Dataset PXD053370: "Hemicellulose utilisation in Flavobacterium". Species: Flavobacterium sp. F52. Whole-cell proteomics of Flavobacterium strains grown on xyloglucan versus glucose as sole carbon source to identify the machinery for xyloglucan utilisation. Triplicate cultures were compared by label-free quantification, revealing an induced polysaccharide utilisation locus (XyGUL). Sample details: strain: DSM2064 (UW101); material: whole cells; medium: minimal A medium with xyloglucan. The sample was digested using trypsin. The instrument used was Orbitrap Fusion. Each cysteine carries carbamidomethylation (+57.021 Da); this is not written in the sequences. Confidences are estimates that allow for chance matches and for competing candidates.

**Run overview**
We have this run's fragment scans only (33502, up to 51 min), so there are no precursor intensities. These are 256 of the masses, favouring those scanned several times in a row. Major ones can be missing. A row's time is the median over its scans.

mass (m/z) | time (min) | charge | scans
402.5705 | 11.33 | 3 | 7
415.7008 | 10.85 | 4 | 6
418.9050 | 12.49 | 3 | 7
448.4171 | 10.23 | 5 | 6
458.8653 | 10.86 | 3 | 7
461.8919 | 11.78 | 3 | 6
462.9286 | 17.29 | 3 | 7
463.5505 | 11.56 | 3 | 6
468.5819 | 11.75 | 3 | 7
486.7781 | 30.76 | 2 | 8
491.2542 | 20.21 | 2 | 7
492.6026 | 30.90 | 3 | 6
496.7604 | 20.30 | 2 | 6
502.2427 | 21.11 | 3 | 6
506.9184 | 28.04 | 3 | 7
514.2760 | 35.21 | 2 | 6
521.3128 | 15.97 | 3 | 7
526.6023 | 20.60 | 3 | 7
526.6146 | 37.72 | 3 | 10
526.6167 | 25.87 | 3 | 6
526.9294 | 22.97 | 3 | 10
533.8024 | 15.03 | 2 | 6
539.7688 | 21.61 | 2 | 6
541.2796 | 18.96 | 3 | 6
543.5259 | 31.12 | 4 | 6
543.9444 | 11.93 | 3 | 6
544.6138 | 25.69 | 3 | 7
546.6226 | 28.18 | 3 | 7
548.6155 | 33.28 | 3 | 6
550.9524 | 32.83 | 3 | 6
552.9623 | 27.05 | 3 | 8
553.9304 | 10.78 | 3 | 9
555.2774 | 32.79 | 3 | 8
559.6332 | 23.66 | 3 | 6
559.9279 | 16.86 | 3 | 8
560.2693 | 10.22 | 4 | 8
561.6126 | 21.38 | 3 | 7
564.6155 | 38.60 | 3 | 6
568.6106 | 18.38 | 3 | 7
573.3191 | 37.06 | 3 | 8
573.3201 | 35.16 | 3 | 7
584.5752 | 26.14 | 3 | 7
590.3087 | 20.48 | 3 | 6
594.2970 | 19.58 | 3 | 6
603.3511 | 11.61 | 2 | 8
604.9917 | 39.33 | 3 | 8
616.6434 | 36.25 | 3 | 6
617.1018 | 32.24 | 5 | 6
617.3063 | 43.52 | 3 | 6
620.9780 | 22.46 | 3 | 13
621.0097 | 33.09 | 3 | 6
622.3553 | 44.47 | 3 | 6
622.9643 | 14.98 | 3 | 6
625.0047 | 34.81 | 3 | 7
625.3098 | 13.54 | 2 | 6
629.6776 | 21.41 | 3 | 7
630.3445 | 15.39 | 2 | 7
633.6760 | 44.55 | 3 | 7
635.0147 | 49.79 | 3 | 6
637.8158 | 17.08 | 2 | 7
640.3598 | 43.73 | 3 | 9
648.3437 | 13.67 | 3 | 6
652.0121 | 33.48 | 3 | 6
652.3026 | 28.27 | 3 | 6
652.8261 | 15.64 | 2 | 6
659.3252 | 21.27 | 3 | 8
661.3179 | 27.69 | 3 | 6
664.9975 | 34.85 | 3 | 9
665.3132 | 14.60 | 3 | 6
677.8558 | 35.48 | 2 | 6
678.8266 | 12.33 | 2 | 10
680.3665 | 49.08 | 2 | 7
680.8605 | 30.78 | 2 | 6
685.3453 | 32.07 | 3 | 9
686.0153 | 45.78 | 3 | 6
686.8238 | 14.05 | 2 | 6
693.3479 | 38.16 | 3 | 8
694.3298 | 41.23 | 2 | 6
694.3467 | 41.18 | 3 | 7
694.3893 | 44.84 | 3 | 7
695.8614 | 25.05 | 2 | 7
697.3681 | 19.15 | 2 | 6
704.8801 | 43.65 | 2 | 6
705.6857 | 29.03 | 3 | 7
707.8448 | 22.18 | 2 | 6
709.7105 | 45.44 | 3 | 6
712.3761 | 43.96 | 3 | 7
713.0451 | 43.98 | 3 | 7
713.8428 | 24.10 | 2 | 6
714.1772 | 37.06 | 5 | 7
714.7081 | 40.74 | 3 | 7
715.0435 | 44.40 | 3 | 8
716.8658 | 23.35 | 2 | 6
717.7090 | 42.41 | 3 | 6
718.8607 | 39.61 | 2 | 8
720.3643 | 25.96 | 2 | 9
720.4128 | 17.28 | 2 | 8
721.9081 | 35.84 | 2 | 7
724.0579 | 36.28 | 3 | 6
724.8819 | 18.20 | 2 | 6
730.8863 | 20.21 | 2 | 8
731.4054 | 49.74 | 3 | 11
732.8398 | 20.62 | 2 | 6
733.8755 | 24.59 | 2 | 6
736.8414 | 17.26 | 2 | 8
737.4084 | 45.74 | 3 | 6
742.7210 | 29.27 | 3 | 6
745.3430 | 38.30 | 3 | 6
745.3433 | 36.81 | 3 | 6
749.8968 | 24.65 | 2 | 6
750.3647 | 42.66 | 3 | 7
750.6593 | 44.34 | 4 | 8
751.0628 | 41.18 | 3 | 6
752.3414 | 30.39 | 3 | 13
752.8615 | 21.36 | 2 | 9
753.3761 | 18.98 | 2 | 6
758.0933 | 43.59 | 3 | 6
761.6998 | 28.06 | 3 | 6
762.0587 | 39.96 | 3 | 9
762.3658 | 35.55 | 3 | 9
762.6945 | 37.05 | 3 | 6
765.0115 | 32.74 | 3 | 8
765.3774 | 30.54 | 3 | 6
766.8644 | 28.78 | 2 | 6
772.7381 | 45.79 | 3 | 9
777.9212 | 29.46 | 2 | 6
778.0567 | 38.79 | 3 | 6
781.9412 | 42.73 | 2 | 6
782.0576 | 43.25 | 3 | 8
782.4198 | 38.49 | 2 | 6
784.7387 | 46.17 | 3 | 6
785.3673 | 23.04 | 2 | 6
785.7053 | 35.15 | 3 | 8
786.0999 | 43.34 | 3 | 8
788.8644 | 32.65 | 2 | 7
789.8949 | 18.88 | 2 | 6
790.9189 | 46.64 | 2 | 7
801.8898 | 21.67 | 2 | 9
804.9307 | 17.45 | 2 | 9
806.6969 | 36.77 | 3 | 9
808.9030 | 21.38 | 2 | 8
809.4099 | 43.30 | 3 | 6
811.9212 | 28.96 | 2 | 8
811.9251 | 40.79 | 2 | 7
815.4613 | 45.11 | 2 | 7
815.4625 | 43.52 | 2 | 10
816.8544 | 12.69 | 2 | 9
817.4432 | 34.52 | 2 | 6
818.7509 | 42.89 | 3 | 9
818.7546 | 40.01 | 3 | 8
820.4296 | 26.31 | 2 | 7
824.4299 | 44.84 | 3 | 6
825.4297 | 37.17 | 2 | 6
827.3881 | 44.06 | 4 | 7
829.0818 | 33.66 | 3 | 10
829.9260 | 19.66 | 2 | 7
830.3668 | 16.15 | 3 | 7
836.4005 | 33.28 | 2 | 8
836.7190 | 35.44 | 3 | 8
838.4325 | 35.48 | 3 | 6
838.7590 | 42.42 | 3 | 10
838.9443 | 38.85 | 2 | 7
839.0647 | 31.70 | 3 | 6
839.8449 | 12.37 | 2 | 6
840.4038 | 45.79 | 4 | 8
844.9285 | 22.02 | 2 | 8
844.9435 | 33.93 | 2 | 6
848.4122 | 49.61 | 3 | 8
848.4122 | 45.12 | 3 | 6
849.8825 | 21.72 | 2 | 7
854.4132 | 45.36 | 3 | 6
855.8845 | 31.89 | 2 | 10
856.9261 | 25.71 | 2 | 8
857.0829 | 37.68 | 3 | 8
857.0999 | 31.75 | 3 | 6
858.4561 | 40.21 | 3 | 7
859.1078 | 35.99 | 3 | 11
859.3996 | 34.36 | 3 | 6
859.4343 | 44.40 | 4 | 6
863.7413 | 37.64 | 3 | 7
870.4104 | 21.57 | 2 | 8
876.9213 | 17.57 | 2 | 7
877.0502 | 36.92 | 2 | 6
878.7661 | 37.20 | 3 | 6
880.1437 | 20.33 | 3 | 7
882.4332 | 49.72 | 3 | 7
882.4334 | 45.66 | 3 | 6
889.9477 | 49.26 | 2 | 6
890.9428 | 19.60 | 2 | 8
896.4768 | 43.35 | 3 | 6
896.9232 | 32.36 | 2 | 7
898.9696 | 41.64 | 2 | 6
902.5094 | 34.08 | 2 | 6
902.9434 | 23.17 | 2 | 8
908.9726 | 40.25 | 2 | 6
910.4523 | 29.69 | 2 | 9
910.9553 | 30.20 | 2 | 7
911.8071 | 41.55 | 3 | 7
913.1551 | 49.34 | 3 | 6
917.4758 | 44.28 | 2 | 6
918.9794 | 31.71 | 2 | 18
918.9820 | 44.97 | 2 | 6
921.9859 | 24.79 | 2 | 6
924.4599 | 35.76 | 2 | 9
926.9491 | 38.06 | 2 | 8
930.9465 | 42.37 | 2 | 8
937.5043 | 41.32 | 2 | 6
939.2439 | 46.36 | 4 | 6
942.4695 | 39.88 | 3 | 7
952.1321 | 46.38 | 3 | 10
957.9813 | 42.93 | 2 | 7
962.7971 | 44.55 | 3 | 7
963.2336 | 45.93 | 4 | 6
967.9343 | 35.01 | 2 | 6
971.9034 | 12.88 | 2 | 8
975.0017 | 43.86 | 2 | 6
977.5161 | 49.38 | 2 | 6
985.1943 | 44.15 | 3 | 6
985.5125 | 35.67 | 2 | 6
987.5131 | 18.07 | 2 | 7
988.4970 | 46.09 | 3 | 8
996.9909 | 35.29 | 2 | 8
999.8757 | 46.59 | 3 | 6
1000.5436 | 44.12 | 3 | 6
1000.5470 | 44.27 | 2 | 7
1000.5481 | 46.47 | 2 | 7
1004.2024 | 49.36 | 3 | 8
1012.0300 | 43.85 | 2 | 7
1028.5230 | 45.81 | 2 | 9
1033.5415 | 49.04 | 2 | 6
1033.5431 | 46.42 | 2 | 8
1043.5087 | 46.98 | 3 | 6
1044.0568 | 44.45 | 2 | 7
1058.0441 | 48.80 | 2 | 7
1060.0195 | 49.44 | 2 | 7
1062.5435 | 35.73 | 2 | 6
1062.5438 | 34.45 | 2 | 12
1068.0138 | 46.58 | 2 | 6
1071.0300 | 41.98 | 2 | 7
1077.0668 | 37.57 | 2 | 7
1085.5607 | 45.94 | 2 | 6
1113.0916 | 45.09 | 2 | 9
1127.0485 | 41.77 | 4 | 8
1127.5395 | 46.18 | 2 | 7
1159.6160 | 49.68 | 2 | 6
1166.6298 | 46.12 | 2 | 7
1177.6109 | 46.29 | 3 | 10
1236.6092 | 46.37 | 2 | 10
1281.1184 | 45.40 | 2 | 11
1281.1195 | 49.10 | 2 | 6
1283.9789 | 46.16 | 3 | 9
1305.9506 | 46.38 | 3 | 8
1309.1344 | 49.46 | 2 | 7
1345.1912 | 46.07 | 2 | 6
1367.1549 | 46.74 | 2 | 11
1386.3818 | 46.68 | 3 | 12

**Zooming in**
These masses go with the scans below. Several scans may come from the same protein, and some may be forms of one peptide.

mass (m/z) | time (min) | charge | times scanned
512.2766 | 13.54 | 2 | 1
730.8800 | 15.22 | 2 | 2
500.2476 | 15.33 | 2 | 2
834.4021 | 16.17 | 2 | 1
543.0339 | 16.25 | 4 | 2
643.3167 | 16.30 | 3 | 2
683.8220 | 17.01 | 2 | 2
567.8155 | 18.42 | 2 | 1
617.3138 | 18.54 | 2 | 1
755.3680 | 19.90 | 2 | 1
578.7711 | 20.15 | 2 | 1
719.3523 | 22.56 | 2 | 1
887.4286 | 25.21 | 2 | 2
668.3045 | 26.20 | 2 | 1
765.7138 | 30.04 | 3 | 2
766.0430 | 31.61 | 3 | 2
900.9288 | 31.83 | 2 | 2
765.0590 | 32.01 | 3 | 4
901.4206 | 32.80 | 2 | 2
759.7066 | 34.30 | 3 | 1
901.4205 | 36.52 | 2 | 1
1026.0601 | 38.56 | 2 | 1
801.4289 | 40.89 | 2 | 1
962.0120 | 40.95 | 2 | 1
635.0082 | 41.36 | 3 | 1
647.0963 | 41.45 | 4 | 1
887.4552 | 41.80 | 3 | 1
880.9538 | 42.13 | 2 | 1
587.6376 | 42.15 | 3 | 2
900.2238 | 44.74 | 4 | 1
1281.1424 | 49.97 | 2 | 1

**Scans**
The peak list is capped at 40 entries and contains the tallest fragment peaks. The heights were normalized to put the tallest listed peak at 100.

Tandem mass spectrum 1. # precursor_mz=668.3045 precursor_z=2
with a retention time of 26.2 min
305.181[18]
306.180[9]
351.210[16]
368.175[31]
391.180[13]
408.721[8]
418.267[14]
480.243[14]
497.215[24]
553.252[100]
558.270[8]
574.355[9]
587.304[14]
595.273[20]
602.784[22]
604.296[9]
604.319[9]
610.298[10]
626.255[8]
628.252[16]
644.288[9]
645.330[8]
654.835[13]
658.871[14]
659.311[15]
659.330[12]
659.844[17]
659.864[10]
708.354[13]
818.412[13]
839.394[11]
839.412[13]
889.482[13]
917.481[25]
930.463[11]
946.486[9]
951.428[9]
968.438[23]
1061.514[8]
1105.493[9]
Marked peaks: y4 (480.24); y5 (595.27); y6 (708.35); y7 (839.39); y8 (968.44); y9 (1105.49); y9++ (553.25); y10++ (602.78); b3 (368.18); b4 (497.22); b5 (628.25)
Top hit: MVHEMIDEFGK [0.99]
Protein: Uroporphyrinogen decarboxylase (hemE, A0A444VWP3, Flavobacterium anhuiense)
Likely co-fragmented peptide: LRNEFTGVLTGK (2+, m/z 667.87): y3 (305.18); y4 (418.27); y6 (574.36); b7 (818.41); b8 (917.48)

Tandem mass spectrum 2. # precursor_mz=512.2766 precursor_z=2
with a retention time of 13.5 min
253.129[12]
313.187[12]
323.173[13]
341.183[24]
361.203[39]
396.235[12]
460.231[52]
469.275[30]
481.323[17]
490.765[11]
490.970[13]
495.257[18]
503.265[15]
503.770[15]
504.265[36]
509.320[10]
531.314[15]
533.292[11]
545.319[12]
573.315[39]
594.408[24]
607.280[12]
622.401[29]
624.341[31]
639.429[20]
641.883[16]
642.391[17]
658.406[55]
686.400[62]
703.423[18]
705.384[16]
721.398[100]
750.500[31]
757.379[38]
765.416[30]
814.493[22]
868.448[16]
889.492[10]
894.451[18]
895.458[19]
Marked peaks: prec-NH3++ (503.77)
Top hit: FTVIGVMEK [0.55]; alternatively KEYAALEAK picked at isotope +1 [0.05]
Protein: ABC-type antimicrobial peptide transport system, permease component (NU08_1059, A0A444W3C7, Flavobacterium anhuiense), if the peptide is right

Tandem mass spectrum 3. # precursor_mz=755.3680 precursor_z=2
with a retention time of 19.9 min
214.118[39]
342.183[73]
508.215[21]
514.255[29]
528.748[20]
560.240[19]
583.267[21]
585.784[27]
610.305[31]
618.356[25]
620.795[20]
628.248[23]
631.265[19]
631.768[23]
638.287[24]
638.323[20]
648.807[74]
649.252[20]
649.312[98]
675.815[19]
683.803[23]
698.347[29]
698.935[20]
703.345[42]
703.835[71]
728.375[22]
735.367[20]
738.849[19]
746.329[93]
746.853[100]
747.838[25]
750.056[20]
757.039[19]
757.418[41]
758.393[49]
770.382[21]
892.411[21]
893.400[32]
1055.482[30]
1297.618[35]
Marked peaks: y5 (583.27); y8 (892.41); y9 (1055.48); y12++ (648.81); y13++ (698.35); b2 (214.12); b4 (342.18); prec-NH3++ (746.85); y12++ iso1 (649.31)
Top hit: NVGALYHTASYADK [0.90]

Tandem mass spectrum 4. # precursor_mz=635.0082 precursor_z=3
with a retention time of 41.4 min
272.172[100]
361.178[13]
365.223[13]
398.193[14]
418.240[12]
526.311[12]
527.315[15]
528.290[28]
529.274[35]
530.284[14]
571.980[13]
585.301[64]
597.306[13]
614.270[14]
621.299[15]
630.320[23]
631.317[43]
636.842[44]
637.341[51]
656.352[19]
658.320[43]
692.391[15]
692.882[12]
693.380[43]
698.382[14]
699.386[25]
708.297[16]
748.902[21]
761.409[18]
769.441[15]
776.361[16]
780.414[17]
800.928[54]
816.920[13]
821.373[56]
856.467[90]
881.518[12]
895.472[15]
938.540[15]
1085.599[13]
Marked peaks: y2 (272.17); y5 (631.32); y7 (856.47); y13++ (780.41); b5 (529.27); b6 (658.32); b7 (821.37); b11++ (636.84); a6 (630.32); int. PKPFD (585.30); b11++ iso1 (637.34)
Top hit: [+26.0157]-LGFGQEYIIPKPFDPR [0.40]
Protein: Allosteric NADP-dependent malic enzyme (SAMN02927916_0240, A0ABY0M648, Flavobacterium anhuiense), if the peptide is right

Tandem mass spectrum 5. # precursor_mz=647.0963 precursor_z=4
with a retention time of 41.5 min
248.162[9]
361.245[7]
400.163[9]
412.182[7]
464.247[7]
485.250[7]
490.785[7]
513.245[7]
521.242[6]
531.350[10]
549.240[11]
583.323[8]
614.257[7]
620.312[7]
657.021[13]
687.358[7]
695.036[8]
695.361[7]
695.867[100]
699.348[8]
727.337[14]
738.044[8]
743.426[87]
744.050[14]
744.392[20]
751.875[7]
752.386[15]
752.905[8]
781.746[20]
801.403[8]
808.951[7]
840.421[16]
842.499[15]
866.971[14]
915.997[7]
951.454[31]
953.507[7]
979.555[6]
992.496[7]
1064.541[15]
Marked peaks: y2 (248.16); y3 (361.25); y5 (531.35); y7 (743.43); y8 (842.50); y9 (979.56); y13++ (695.87); y13+++ (464.25); y15++ (808.95); y17++ (916.00); y19+++ (695.04); y20+++ (744.05); y21+++ (781.75); y13-NH3++ (687.36); b8-H2O (951.45); b9-H2O (1064.54); int. FDH (400.16); int. PENA (412.18); int. LFDH (513.25); int. PENAH (549.24)
Top hit: ELLFDHVDILPENAHVPDGLLTK [0.99]
Protein: Glucosamine-6-phosphate deaminase (NU08_3673, A0A444VV10, Flavobacterium anhuiense)

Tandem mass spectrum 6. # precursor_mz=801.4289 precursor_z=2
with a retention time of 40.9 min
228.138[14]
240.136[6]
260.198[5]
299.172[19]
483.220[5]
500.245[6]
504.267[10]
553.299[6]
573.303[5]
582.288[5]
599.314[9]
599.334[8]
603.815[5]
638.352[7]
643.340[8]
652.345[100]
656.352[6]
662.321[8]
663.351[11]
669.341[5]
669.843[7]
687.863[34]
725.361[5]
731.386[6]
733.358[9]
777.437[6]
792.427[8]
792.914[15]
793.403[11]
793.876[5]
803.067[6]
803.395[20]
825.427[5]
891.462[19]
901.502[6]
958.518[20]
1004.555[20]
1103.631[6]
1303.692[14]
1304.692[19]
Marked peaks: y2 (260.20); y4 (504.27); y6 (731.39); y8 (901.50); y9 (958.52); y10++ (553.30); y11++ (603.82); y12 (1303.69); y12++ (652.35); y13++ (687.86); b2 (228.14); b3 (299.17); y5-H2O (599.33); y12-H2O++ (643.34); prec-H2O++ (792.43); prec-NH3++ (792.91); int. PTFGGI (573.30); y12 iso1 (1304.69)
Top hit: NIAPTFGGINLEDIK [0.99]
Protein: Allosteric NADP-dependent malic enzyme (SAMN02927916_0240, A0ABY0M648, Flavobacterium anhuiense)

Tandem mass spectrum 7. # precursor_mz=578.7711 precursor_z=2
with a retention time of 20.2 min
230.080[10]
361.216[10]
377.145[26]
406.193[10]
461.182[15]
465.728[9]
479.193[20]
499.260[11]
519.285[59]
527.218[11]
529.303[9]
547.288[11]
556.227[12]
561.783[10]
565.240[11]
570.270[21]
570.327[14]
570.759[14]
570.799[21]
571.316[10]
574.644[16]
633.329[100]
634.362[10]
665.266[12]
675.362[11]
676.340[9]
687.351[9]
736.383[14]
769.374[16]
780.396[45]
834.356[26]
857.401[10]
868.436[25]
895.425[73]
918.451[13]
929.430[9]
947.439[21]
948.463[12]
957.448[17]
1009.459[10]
Marked peaks: y3 (361.22); y5 (519.29); y6 (633.33); y7 (780.40); y8 (895.43); y9 (1009.46); b3 (377.15); prec-NH3++ (570.27)
Top hit: FNDFNGTVSR [0.99]

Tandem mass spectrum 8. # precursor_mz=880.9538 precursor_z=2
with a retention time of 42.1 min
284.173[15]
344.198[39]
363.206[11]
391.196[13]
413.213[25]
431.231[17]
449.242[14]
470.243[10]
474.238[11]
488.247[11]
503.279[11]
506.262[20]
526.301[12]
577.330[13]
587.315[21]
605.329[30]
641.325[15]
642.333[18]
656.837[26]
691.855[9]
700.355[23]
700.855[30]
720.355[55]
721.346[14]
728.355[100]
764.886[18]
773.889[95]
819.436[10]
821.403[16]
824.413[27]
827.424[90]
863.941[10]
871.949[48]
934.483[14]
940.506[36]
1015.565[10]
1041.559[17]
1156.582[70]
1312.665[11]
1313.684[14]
Marked peaks: y2 (284.17); y3 (413.21); y4 (526.30); y5 (641.33); y6 (728.36); y7 (827.42); y8 (940.51); y9 (1041.56); y10 (1156.58); y12 (1312.67); y12++ (656.84); y13++ (700.36); y14++ (773.89); y15++ (824.41); b4 (449.24); b5 (506.26); b6 (605.33); b7 (720.36); b8 (821.40); b9 (934.48); y14-H2O++ (764.89); b3-H2O (344.20); b4-H2O (431.23); b5-H2O (488.25); b6-H2O (587.32); a6 (577.33); prec-H2O++ (871.95); int. FSGV (391.20); y13++ iso1 (700.86)
Top hit: LTFSGVDTLVSDLEHK [0.99]

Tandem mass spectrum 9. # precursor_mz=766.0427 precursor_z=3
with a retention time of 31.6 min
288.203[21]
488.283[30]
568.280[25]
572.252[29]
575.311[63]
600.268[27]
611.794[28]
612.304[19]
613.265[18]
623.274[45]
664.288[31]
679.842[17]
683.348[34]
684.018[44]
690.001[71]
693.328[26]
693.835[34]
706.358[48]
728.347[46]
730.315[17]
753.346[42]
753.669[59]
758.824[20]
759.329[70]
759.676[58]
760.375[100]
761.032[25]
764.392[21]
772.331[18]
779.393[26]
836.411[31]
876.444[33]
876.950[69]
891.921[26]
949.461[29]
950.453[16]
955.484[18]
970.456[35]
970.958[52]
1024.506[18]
Marked peaks: y6 (764.39); y16++ (970.46); y17+++ (690.00); b10++ (568.28); b11++ (611.79); b12++ (693.33); y11-H2O++ (693.84); b7-NH3 (728.35); prec-NH3+++ (760.38); y16++ iso1 (970.96)
Top hit: IN[+0.9840]KGTTEFDKSYFFNVQEK [0.50]

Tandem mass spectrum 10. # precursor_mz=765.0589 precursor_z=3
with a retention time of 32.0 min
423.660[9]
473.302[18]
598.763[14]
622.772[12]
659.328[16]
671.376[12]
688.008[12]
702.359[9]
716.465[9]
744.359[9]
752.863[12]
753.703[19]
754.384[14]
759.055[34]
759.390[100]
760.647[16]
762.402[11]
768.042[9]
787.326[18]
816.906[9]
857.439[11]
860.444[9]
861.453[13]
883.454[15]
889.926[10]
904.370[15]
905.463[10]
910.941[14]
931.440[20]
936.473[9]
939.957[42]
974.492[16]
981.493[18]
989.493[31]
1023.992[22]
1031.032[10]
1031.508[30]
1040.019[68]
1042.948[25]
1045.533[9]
Marked peaks: y4 (473.30); y7 (759.39); y8 (860.44); y9 (974.49); y10 (1045.53); y17++ (939.96); y18++ (989.49); y19++ (1040.02); b17++ (910.94); y17-NH3++ (931.44); y19-H2O++ (1031.03); y19-NH3++ (1031.51); prec-H2O+++ (759.06)
Top hit: TLTVDTNKIDFANTGNDVNIK [0.90]

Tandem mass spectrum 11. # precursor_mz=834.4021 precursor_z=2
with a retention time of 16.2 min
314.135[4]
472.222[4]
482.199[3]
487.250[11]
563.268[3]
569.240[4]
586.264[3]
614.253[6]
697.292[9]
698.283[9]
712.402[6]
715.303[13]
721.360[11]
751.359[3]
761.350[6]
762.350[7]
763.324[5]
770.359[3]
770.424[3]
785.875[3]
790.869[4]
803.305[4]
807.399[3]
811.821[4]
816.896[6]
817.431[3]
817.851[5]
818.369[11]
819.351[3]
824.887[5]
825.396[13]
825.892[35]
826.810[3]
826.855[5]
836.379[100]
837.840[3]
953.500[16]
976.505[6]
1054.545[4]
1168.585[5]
Marked peaks: y4 (487.25); y6 (712.40); y9 (953.50); y10 (1054.55); y11 (1168.59); y13++ (721.36); y14++ (785.88); b3 (314.14); b5 (614.25); b6 (715.30); b14++ (761.35); b4-H2O (482.20); b6-H2O (697.29); b6-NH3 (698.28); a5 (586.26); prec-H2O++ (825.40); prec-NH3++ (825.89)
Top hit: PESWNTPSGPKPENK [0.99]

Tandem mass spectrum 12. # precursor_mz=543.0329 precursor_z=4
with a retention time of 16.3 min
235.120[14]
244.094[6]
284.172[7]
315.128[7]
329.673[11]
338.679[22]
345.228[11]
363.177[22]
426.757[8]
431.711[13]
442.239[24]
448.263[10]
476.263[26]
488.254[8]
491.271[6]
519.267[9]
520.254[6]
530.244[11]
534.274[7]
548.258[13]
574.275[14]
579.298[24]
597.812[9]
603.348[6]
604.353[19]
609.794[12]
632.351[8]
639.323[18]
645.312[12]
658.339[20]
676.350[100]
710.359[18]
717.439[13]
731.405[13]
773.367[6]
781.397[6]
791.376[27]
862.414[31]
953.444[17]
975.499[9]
Marked peaks: y2 (284.17); y4 (442.24); y5 (579.30); y6 (676.35); y6++ (338.68); y7 (791.38); y8 (862.41); y8++ (431.71); y9 (975.50); y9++ (488.25); y11++ (574.28); y12++ (609.79); y13++ (645.31); b5 (604.35); b6 (717.44); b11++ (597.81); y6-H2O (658.34); y6-H2O++ (329.67); y7-H2O (773.37); int. PH (235.12); int. AAGD (315.13); int. PHQ (363.18); int. PHQI (476.26); int. KPHQ (491.27); int. PHGTH (530.24); int. PHQIY (639.32); int. PHQIYA (710.36)
Top hit: IKPHQIYAAGDLADPHGTHK [0.99]
Protein: Glucosamine-6-phosphate deaminase (NU08_3673, A0A444VV10, Flavobacterium anhuiense)

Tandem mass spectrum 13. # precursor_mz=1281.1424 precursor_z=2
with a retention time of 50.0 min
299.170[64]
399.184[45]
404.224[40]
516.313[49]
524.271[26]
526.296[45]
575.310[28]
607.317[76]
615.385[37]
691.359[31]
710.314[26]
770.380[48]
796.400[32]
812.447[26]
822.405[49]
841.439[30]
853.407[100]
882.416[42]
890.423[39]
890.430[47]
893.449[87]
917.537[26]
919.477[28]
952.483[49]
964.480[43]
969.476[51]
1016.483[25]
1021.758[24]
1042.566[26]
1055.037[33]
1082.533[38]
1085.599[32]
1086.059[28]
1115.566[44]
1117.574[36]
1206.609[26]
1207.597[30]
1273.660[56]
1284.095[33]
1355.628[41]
Marked peaks: none made
Top hit: no confident match
Some peaks fit a peptide that may have been co-isolated: YSDVLLMAAELGSGNAQAYFDAVR (2+, m/z 1281.12): y5 (607.32); y6 (770.38); b7 (822.41); b8 (893.45); b9 (964.48); y8 (969.48); b11 (1206.61); y13 (1355.63)

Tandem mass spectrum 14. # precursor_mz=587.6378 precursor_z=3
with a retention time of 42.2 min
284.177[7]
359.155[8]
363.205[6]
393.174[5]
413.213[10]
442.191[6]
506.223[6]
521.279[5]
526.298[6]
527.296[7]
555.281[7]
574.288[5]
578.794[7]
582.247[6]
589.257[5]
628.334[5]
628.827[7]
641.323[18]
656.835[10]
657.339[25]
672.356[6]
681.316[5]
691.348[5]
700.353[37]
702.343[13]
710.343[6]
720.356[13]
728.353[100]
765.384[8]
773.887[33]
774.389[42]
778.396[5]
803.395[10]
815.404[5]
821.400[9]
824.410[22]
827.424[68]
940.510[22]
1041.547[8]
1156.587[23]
Same neutral mass as scan 8, at another charge and at about the same time. The peaks in common include that scan's y7, y8, y9, y10, y12++, y13++, y14++ and y15++.
Marked peaks: y3 (413.21); y4 (526.30); y5 (641.32); y6 (728.35); y7 (827.42); y8 (940.51); y9 (1041.55); y9++ (521.28); y10 (1156.59); y10++ (578.79); y11++ (628.33); y12++ (656.84); y13++ (700.35); y14++ (773.89); y15++ (824.41); b7 (720.36); b8 (821.40); y6-H2O (710.34); y13-H2O++ (691.35); y14-NH3++ (765.38); y15-H2O++ (815.40); b7-H2O (702.34); b8-H2O (803.40); int. SGVD (359.16); int. TFSG (393.17); y14++ iso1 (774.39)
Top hit: LTFSGVDTLVSDLEHK [0.99]

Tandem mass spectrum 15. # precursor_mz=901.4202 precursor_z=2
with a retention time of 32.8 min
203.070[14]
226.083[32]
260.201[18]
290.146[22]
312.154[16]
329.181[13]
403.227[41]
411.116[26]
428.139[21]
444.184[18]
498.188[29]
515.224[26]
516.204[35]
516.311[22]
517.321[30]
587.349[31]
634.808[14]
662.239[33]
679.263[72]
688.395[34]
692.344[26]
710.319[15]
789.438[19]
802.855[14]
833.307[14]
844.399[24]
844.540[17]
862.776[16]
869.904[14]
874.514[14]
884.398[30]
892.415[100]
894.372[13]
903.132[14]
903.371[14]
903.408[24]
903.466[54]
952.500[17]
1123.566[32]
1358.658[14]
Marked peaks: y2 (290.15); y3 (403.23); y4 (516.31); y5 (587.35); y6 (688.40); y7 (789.44); y8 (952.50); y10 (1123.57); y15++ (844.40); b5 (516.20); b6 (679.26); y11-H2O++ (634.81); b2-NH3 (226.08); b4-NH3 (428.14); b5-H2O (498.19); b6-NH3 (662.24); b8-NH3 (833.31); prec-H2O++ (892.42)
Top hit: NQSN[+0.9840]AYGNYTTAILDR [0.60]; alternatively N[+0.9840]QSNAYGNYTTAILDR [0.10]

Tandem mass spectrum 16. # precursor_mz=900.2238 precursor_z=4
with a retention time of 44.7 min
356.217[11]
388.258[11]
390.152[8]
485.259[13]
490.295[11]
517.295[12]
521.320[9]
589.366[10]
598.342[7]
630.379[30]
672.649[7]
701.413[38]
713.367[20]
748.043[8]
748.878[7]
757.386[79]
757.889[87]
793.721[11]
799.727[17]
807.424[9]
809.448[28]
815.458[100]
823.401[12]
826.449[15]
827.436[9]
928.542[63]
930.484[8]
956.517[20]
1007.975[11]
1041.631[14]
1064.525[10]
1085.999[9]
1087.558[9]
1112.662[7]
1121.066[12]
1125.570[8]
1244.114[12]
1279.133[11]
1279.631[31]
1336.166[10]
Marked peaks: y4 (388.26); y5 (517.30); y6 (630.38); y7 (701.41); y8 (815.46); y9 (928.54); y10 (1041.63); y10++ (521.32); y11 (1112.66); b3 (356.22); b4 (485.26); b5 (598.34); b6 (713.37); b7 (826.45); b18++ (1007.98); b19++ (1064.53); b20++ (1121.07); b24++ (1279.13); y25-H2O++ (1279.63)
Top hit: LIEELDIPVMHDDQHGTAIISSAALINALELAGK [0.90]
Protein: Allosteric NADP-dependent malic enzyme (SAMN02927916_0240, A0ABY0M648, Flavobacterium anhuiense)
Likely co-fragmented peptide: ADVPLSEMFGYVTTLR (2+, m/z 899.95): y4 (490.30); y5 (589.37); y7 (809.45); y8 (956.52); y9 (1087.56)

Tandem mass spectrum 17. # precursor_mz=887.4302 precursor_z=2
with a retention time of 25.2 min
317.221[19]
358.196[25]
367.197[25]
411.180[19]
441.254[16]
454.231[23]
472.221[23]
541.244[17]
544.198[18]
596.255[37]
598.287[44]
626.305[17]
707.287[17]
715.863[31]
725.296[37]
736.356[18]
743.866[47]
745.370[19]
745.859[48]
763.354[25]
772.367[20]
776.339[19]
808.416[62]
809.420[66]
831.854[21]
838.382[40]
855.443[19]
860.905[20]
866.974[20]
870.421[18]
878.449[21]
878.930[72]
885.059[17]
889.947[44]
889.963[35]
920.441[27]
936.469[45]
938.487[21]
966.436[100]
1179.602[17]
Marked peaks: y3 (367.20); y4 (454.23); y6 (598.29); y8 (808.42); y9 (936.47); y15++ (743.87); b6 (596.26); b7 (725.30); b8 (838.38); b9 (966.44); b7-H2O (707.29); prec-NH3++ (878.93)
Top hit: TWGGGHEIQPLGSSYGK [0.99]

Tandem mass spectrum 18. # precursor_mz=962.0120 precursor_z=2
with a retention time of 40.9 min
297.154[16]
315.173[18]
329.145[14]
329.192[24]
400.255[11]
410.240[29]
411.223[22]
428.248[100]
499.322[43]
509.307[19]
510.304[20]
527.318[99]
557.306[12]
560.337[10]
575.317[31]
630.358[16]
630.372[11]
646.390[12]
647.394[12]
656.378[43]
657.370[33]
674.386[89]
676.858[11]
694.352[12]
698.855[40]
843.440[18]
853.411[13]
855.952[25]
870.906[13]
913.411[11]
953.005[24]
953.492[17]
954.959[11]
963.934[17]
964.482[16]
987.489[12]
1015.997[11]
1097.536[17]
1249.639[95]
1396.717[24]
Marked peaks: y3 (411.22); y11 (1249.64); y12 (1396.72); y12++ (698.86); b4 (428.25); b5 (527.32); b6 (674.39); b3-H2O (297.15); b4-H2O (410.24); b5-H2O (509.31); b6-H2O (656.38); a4 (400.26); a5 (499.32); a6 (646.39); prec-H2O++ (953.01); prec-NH3++ (953.49)
Top hit: VNTLVFPNLESANITYK [0.90]
Protein: Allosteric NADP-dependent malic enzyme (SAMN02927916_0240, A0ABY0M648, Flavobacterium anhuiense)

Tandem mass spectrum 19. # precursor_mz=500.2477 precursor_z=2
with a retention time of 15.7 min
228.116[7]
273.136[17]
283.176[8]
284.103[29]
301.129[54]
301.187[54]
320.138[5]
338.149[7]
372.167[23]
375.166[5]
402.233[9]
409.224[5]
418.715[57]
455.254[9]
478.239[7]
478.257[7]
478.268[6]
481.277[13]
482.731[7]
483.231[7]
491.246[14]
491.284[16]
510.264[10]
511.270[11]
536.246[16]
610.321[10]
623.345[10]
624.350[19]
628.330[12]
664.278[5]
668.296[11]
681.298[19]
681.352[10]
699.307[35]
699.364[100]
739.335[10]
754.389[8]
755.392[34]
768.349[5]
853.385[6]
Marked peaks: y3 (301.19); y4 (402.23); y6 (628.33); y7 (699.36); y8++ (418.72); b2 (301.13); b3 (372.17); b6 (699.31); b8 (853.39); y3-H2O (283.18); y5-H2O (481.28); y6-H2O (610.32); y7-H2O (681.35); b6-H2O (681.30); a2 (273.14); prec-H2O++ (491.25)
Top hit: YHAEPTPGK [0.99]
Protein: Allosteric NADP-dependent malic enzyme (SAMN02927916_0240, A0ABY0M648, Flavobacterium anhuiense)

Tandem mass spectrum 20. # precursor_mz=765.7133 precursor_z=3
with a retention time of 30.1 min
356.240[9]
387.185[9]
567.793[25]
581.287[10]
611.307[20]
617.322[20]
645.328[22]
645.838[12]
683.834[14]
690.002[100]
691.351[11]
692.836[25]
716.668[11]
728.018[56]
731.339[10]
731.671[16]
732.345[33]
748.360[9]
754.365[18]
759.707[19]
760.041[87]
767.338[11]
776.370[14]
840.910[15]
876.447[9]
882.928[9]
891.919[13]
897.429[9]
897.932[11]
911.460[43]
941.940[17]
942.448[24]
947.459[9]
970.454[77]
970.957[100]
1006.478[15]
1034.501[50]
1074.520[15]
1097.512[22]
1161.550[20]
Marked peaks: y5 (617.32); y7 (911.46); y8 (1074.52); y9 (1161.55); y9++ (581.29); y10++ (645.33); y12++ (776.37); y15++ (941.94); y16++ (970.45); y17++ (1034.50); y17+++ (690.00); y18+++ (728.02); b9 (1006.48); b10++ (567.79); b11++ (611.31); b12++ (692.84); y3-NH3 (387.19); b12-H2O++ (683.83); prec-H2O+++ (759.71); prec-NH3+++ (760.04); y15++ iso1 (942.45); y16++ iso1 (970.96)
Top hit: INKGTTEFDKSYFFNVQEK [0.99]

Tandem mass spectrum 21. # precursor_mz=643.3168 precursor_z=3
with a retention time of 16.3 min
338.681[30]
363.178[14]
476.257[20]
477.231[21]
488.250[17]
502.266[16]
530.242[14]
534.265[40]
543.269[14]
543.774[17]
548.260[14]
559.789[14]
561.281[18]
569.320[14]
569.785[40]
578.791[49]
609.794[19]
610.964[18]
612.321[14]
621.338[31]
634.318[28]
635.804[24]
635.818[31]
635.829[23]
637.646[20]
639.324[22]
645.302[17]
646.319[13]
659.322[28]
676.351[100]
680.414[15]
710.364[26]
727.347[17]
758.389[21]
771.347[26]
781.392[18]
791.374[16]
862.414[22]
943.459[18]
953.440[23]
Against scan 12, the neutral mass is about 241.17 Da lighter. Recurring here: that scan's y6, y6++, y7, y8, y9++ and y12++. Shifted by that mass, divided by the ion's charge: that scan's b5 to 363.18 (b3 here), b6 to 476.26 (b4 here), b11++ to 477.23 (b9++ here).
Marked peaks: y6 (676.35); y6++ (338.68); y7 (791.37); y8 (862.41); y9++ (488.25); y12++ (609.79); y17+++ (610.96); b3 (363.18); b4 (476.26); b5 (639.32); b6 (710.36); b7 (781.39); b9 (953.44); b9++ (477.23); y5-H2O (561.28); y6-NH3 (659.32); prec-NH3+++ (637.65); int. PHGTH (530.24)
Top hit: PHQIYAAGDLADPHGTHK [0.99]
Protein: Glucosamine-6-phosphate deaminase (NU08_3673, A0A444VV10, Flavobacterium anhuiense)

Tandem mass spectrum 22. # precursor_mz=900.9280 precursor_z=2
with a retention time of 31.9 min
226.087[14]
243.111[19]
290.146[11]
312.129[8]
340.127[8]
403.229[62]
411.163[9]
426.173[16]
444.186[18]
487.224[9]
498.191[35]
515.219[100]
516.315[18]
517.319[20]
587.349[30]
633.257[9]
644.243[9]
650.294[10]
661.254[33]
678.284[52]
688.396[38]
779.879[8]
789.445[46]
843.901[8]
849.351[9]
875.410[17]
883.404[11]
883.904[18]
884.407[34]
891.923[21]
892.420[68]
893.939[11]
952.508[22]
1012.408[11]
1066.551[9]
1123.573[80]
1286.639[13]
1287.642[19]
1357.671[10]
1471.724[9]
Marked peaks: y2 (290.15); y3 (403.23); y4 (516.32); y5 (587.35); y6 (688.40); y7 (789.45); y8 (952.51); y9 (1066.55); y10 (1123.57); y11 (1286.64); y12 (1357.67); y13 (1471.72); y14++ (779.88); y15++ (843.90); b2 (243.11); b4 (444.19); b5 (515.22); b6 (678.28); b8 (849.35); b9 (1012.41); b3-H2O (312.13); b4-H2O (426.17); b5-NH3 (498.19); b6-NH3 (661.25); a5 (487.22); prec-H2O++ (891.92); prec-NH3++ (892.42); y11 iso1 (1287.64)
Top hit: NQSNAYGNYTTAILDR [0.99]

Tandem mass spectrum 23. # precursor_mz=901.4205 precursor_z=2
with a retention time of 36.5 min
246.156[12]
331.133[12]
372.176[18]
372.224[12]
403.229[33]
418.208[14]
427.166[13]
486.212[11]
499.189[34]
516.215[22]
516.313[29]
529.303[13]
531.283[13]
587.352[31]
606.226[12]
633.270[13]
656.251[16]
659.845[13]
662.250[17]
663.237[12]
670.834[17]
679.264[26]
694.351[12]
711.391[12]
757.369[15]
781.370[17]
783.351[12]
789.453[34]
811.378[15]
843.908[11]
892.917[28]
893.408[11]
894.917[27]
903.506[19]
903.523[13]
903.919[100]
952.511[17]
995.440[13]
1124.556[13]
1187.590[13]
Relative to scan 22, the neutral mass is about 0.98 Da heavier. The peaks in common include that scan's y3, y4, y5, y7, y8 and y15++. Shifted by that mass: that scan's b6 to 679.26.
Marked peaks: y3 (403.23); y4 (516.31); y5 (587.35); y7 (789.45); y8 (952.51); y15++ (843.91); b6 (679.26); y12-NH3++ (670.83); b6-NH3 (662.25); prec-NH3++ (892.92)
Top hit: N[+0.9840]QSNAYGNYTTAILDR [0.60]; alternatively NQSNAYGN[+0.9840]YTTAILDR [0.25]; alternatively NQSN[+0.9840]AYGNYTTAILDR [0.05]

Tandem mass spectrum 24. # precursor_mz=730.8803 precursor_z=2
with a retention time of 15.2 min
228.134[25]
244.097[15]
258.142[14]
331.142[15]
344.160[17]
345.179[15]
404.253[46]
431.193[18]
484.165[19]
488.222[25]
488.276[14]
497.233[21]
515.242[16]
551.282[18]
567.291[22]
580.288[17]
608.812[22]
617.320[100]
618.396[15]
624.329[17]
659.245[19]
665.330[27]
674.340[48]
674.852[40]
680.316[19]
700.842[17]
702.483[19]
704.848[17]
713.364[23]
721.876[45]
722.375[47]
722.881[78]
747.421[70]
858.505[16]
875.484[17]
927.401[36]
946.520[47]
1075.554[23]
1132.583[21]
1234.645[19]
Marked peaks: y3 (404.25); y6 (747.42); y7 (875.48); y8 (946.52); y9 (1075.55); y10 (1132.58); y11++ (617.32); y12++ (674.34); b2 (228.13); b5 (515.24); y2-H2O (258.14); y11-NH3++ (608.81); y12-H2O++ (665.33); b5-H2O (497.23); b9-NH3 (927.40); prec-H2O++ (721.88); prec-NH3++ (722.38); prec-NH3++ iso1 (722.88)
Top hit: LNTGEAQTELKEK [0.99]

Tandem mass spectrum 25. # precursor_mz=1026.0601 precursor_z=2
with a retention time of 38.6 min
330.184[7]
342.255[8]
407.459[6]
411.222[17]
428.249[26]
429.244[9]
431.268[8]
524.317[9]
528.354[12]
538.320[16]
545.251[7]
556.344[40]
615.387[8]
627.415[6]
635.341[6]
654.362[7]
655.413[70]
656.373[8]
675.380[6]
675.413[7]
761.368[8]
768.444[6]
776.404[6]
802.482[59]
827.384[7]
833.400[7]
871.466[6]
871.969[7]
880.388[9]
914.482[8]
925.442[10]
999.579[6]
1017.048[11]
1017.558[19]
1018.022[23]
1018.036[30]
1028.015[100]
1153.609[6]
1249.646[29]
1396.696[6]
Against scan 18, the neutral mass is about 128.10 Da heavier. Recurring here: scan 18's y3, y11 and y12. Moved by the same mass: that scan's b4 to 556.34 (b5 here), b5 to 655.41 (b6 here), b6 to 802.48 (b7 here).
Marked peaks: y3 (411.22); y4 (524.32); y11 (1249.65); y12 (1396.70); b5 (556.34); b6 (655.41); b7 (802.48); b16++ (871.47); a6 (627.42); prec-H2O++ (1017.05); prec-NH3++ (1017.56); int. VNTL (428.25); b16++ iso1 (871.97)
Top hit: KVNTLVFPNLESANITYK [0.90]
Protein: Allosteric NADP-dependent malic enzyme (SAMN02927916_0240, A0ABY0M648, Flavobacterium anhuiense)

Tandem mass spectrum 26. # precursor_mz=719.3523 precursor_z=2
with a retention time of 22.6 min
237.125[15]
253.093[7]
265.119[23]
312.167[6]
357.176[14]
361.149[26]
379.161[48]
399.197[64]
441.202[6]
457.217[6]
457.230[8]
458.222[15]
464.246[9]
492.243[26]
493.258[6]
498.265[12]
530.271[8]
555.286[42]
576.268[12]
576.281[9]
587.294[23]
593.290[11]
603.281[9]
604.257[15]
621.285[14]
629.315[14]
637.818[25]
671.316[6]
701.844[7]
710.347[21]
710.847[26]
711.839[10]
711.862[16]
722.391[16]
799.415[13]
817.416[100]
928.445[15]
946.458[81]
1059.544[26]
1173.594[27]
Marked peaks: y3 (399.20); y4 (498.27); y5 (555.29); y7 (817.42); y8 (946.46); y9 (1059.54); y9++ (530.27); y10 (1173.59); y10++ (587.29); y11++ (637.82); b2 (265.12); b3 (379.16); b4 (492.24); b5 (621.29); y7-H2O (799.42); y8-H2O (928.45); b3-H2O (361.15); b5-H2O (603.28); b5-NH3 (604.26); a2 (237.13); a4 (464.25); a5 (593.29); prec-H2O++ (710.35); int. HD (253.09); int. NLE (357.18); int. YGVH (457.22); int. TNLE (458.22); prec-H2O++ iso1 (710.85)
Top hit: YTNLEVYGVHDK [0.99]

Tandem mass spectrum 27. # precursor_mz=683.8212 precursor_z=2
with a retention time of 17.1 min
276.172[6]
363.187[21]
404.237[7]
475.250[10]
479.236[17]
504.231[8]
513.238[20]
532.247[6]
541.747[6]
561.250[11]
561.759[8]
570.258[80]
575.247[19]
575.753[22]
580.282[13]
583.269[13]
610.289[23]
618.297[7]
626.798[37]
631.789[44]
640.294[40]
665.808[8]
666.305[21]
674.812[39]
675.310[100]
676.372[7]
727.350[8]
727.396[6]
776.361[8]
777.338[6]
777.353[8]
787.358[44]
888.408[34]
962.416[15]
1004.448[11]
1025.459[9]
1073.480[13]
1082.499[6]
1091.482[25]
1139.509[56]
Marked peaks: y3 (363.19); y5 (583.27); y6 (640.29); y7 (787.36); y8 (888.41); y9 (1025.46); y9++ (513.24); y10 (1082.50); y10++ (541.75); y11 (1139.51); y11++ (570.26); y12++ (626.80); b5 (479.24); b6 (580.28); b7 (727.35); b10 (1004.45); b11 (1091.48); y9-H2O++ (504.23); y11-H2O++ (561.25); b11-H2O (1073.48); prec-H2O++ (674.81); prec-NH3++ (675.31)
Top hit: NIGGHTFGGYSEK [0.99]

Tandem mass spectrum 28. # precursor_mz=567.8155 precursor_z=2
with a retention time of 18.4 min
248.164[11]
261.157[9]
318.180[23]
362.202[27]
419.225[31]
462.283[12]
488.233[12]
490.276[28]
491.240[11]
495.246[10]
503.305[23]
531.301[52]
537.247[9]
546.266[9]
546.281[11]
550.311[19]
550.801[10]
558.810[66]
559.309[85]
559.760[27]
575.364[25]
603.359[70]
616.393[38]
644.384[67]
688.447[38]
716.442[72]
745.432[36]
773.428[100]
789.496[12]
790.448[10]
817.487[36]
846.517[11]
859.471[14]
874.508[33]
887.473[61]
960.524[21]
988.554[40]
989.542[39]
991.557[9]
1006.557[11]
Marked peaks: y3 (362.20); y4 (491.24); b5 (531.30); b6 (644.38); b7 (773.43); b8 (887.47); a5 (503.31); a6 (616.39); a7 (745.43); a8 (859.47); prec-H2O++ (558.81); int. FL (261.16); int. GFL (318.18); prec-H2O++ iso1 (559.31)
Top hit: RVAGFLENTK [0.90]

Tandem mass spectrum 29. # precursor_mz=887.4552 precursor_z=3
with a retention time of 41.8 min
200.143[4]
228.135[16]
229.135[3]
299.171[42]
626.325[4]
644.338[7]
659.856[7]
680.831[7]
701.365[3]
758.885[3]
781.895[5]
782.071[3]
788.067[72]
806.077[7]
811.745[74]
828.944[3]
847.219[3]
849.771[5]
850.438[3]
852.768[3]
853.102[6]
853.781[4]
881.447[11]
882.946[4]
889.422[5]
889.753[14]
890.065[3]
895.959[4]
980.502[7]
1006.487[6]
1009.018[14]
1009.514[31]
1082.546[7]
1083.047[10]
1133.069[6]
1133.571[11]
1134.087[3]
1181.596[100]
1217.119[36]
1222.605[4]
Compared with scan 6, this peptide measures about 1058.50 Da heavier. The peaks in common include scan 6's b2 and b3. Shifted by that mass, divided by the ion's charge: that scan's y10++ to 1082.55 (y19++ here), y11++ to 1133.07 (y20++ here), y12++ to 1181.60 (y21++ here), y13++ to 1217.12 (y22++ here).
Marked peaks: y8 (1006.49); y11++ (659.86); y13++ (781.90); y17++ (980.50); y18++ (1009.02); y19++ (1082.55); y20++ (1133.07); y21++ (1181.60); y21+++ (788.07); y22++ (1217.12); y22+++ (811.75); b2 (228.14); b3 (299.17); b6 (644.34); b7 (701.37); b6-H2O (626.33); prec-H2O+++ (881.45); y18++ iso1 (1009.51); y19++ iso1 (1083.05); y20++ iso1 (1133.57)
Top hit: NIAPTFGGINLEDIKAPESFEIER [0.90]
Protein: Allosteric NADP-dependent malic enzyme (SAMN02927916_0240, A0ABY0M648, Flavobacterium anhuiense)

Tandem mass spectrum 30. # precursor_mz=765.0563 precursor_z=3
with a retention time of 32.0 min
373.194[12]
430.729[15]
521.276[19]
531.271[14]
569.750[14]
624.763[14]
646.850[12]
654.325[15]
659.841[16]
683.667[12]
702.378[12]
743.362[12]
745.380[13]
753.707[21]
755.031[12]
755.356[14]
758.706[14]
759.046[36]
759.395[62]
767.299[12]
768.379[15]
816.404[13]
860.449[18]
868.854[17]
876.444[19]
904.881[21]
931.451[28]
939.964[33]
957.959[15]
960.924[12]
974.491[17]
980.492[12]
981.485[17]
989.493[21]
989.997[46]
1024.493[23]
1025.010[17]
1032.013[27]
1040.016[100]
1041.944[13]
Same precursor as scan 10 and at about the same time. Recurring here: scan 10's y7, y8, y9, y17++, y18++ and y19++.
Marked peaks: y6 (702.38); y7 (759.40); y8 (860.45); y8++ (430.73); y9 (974.49); y12++ (654.33); y17++ (939.96); y18++ (989.49); y19++ (1040.02); b7 (745.38); y17-NH3++ (931.45); y18-H2O++ (980.49); prec-H2O+++ (759.05); y18++ iso1 (990.00)
Top hit: TLTVDTNKIDFANTGNDVNIK [0.90]

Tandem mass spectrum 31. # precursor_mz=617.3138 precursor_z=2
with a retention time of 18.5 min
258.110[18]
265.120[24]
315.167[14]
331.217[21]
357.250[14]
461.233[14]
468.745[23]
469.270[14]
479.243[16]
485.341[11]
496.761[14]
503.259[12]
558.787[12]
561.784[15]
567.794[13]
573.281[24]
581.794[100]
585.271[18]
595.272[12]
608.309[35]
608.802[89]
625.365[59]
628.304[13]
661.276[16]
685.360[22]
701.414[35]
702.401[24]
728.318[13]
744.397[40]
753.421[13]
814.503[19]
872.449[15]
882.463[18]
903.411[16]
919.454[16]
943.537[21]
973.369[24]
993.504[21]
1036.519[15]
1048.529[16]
Marked peaks: y2 (331.22); y5 (702.40); y7++ (468.75); y9++ (581.79); b6 (661.28); b8 (903.41); y5-NH3 (685.36); y7-NH3 (919.45); y9-NH3++ (573.28); prec-H2O++ (608.31); prec-NH3++ (608.80)
Top hit: APESFEIERR [0.98]
Protein: Allosteric NADP-dependent malic enzyme (SAMN02927916_0240, A0ABY0M648, Flavobacterium anhuiense)

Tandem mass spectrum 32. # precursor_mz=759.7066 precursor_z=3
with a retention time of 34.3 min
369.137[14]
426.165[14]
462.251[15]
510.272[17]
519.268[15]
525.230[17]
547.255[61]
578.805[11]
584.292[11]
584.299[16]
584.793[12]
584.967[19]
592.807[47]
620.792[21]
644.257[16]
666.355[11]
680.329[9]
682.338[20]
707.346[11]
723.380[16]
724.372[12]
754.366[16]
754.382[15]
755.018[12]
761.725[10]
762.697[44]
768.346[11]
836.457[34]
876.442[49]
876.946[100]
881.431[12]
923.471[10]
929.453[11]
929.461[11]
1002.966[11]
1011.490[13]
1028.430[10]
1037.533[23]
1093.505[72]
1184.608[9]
Marked peaks: y4 (519.27); y5 (682.34); y7 (881.43); y9 (1093.51); y9++ (547.26); y10++ (620.79); b6 (666.36); b7 (723.38); b8 (836.46); b9++ (462.25); b10 (1037.53); b11 (1184.61); b11++ (592.81); b10-H2O++ (510.27); b11-NH3++ (584.29); b11-NH3++ iso1 (584.79)
Top hit: HILNTSGISNFPDAQYNMVR [0.90]

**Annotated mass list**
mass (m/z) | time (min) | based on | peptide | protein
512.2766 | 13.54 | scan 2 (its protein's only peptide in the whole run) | FTVIGVMEK (uncertain) | ABC-type antimicrobial peptide transport system, permease component (A0A444W3C7), if the peptide is right (rests on one peptide)
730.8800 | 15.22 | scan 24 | LNTGEAQTELKEK | -
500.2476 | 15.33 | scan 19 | YHAEPTPGK | Allosteric NADP-dependent malic enzyme (A0ABY0M648)
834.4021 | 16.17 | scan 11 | PESWNTPSGPKPENK | -
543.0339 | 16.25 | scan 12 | IKPHQIYAAGDLADPHGTHK | Glucosamine-6-phosphate deaminase (A0A444VV10)
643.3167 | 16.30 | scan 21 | PHQIYAAGDLADPHGTHK | Glucosamine-6-phosphate deaminase (A0A444VV10)
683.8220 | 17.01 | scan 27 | NIGGHTFGGYSEK | -
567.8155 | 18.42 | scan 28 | RVAGFLENTK | -
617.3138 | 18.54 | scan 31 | APESFEIERR | Allosteric NADP-dependent malic enzyme (A0ABY0M648)
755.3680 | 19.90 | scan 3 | NVGALYHTASYADK | -
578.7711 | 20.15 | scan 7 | FNDFNGTVSR | -
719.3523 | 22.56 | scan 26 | YTNLEVYGVHDK | -
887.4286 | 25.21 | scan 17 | TWGGGHEIQPLGSSYGK | -
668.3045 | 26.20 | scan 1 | MVHEMIDEFGK | hemE
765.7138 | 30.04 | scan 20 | INKGTTEFDKSYFFNVQEK | -
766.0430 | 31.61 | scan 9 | IN[+0.9840]KGTTEFDKSYFFNVQEK (uncertain) | -
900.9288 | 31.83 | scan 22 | NQSNAYGNYTTAILDR | -
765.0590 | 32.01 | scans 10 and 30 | TLTVDTNKIDFANTGNDVNIK | -
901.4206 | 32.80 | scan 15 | NQSN[+0.9840]AYGNYTTAILDR (uncertain) | -
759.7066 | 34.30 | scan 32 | HILNTSGISNFPDAQYNMVR | -
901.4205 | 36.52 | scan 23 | N[+0.9840]QSNAYGNYTTAILDR (site uncertain) | -
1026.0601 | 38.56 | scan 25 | KVNTLVFPNLESANITYK | Allosteric NADP-dependent malic enzyme (A0ABY0M648)
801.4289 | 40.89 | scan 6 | NIAPTFGGINLEDIK | Allosteric NADP-dependent malic enzyme (A0ABY0M648)
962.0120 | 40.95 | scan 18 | VNTLVFPNLESANITYK | Allosteric NADP-dependent malic enzyme (A0ABY0M648)
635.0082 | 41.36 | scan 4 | [+26.0157]-LGFGQEYIIPKPFDPR (only a guess) | Allosteric NADP-dependent malic enzyme (A0ABY0M648), if the peptide is right
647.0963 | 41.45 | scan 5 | ELLFDHVDILPENAHVPDGLLTK | Glucosamine-6-phosphate deaminase (A0A444VV10)
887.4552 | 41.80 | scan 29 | NIAPTFGGINLEDIKAPESFEIER | Allosteric NADP-dependent malic enzyme (A0ABY0M648)
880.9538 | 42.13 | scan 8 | LTFSGVDTLVSDLEHK | -
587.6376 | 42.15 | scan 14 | LTFSGVDTLVSDLEHK | -
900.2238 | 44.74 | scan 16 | LIEELDIPVMHDDQHGTAIISSAALINALELAGK | Allosteric NADP-dependent malic enzyme (A0ABY0M648)
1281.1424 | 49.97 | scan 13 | unassigned | -

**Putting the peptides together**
- Scans 5, 12 and 21: 3 peptides of Glucosamine-6-phosphate deaminase (NU08_3673, A0A444VV10, Flavobacterium anhuiense). These scans cover residues 108-130 and 512-531 of its 642 residues.
- Scans 6, 16, 18, 19, 25, 29 and 31: 7 peptides of Allosteric NADP-dependent malic enzyme (SAMN02927916_0240, A0ABY0M648, Flavobacterium anhuiense). These scans cover residues 13-21, 126-184 and 689-706 of its 763 residues. Scan 4 may belong here too.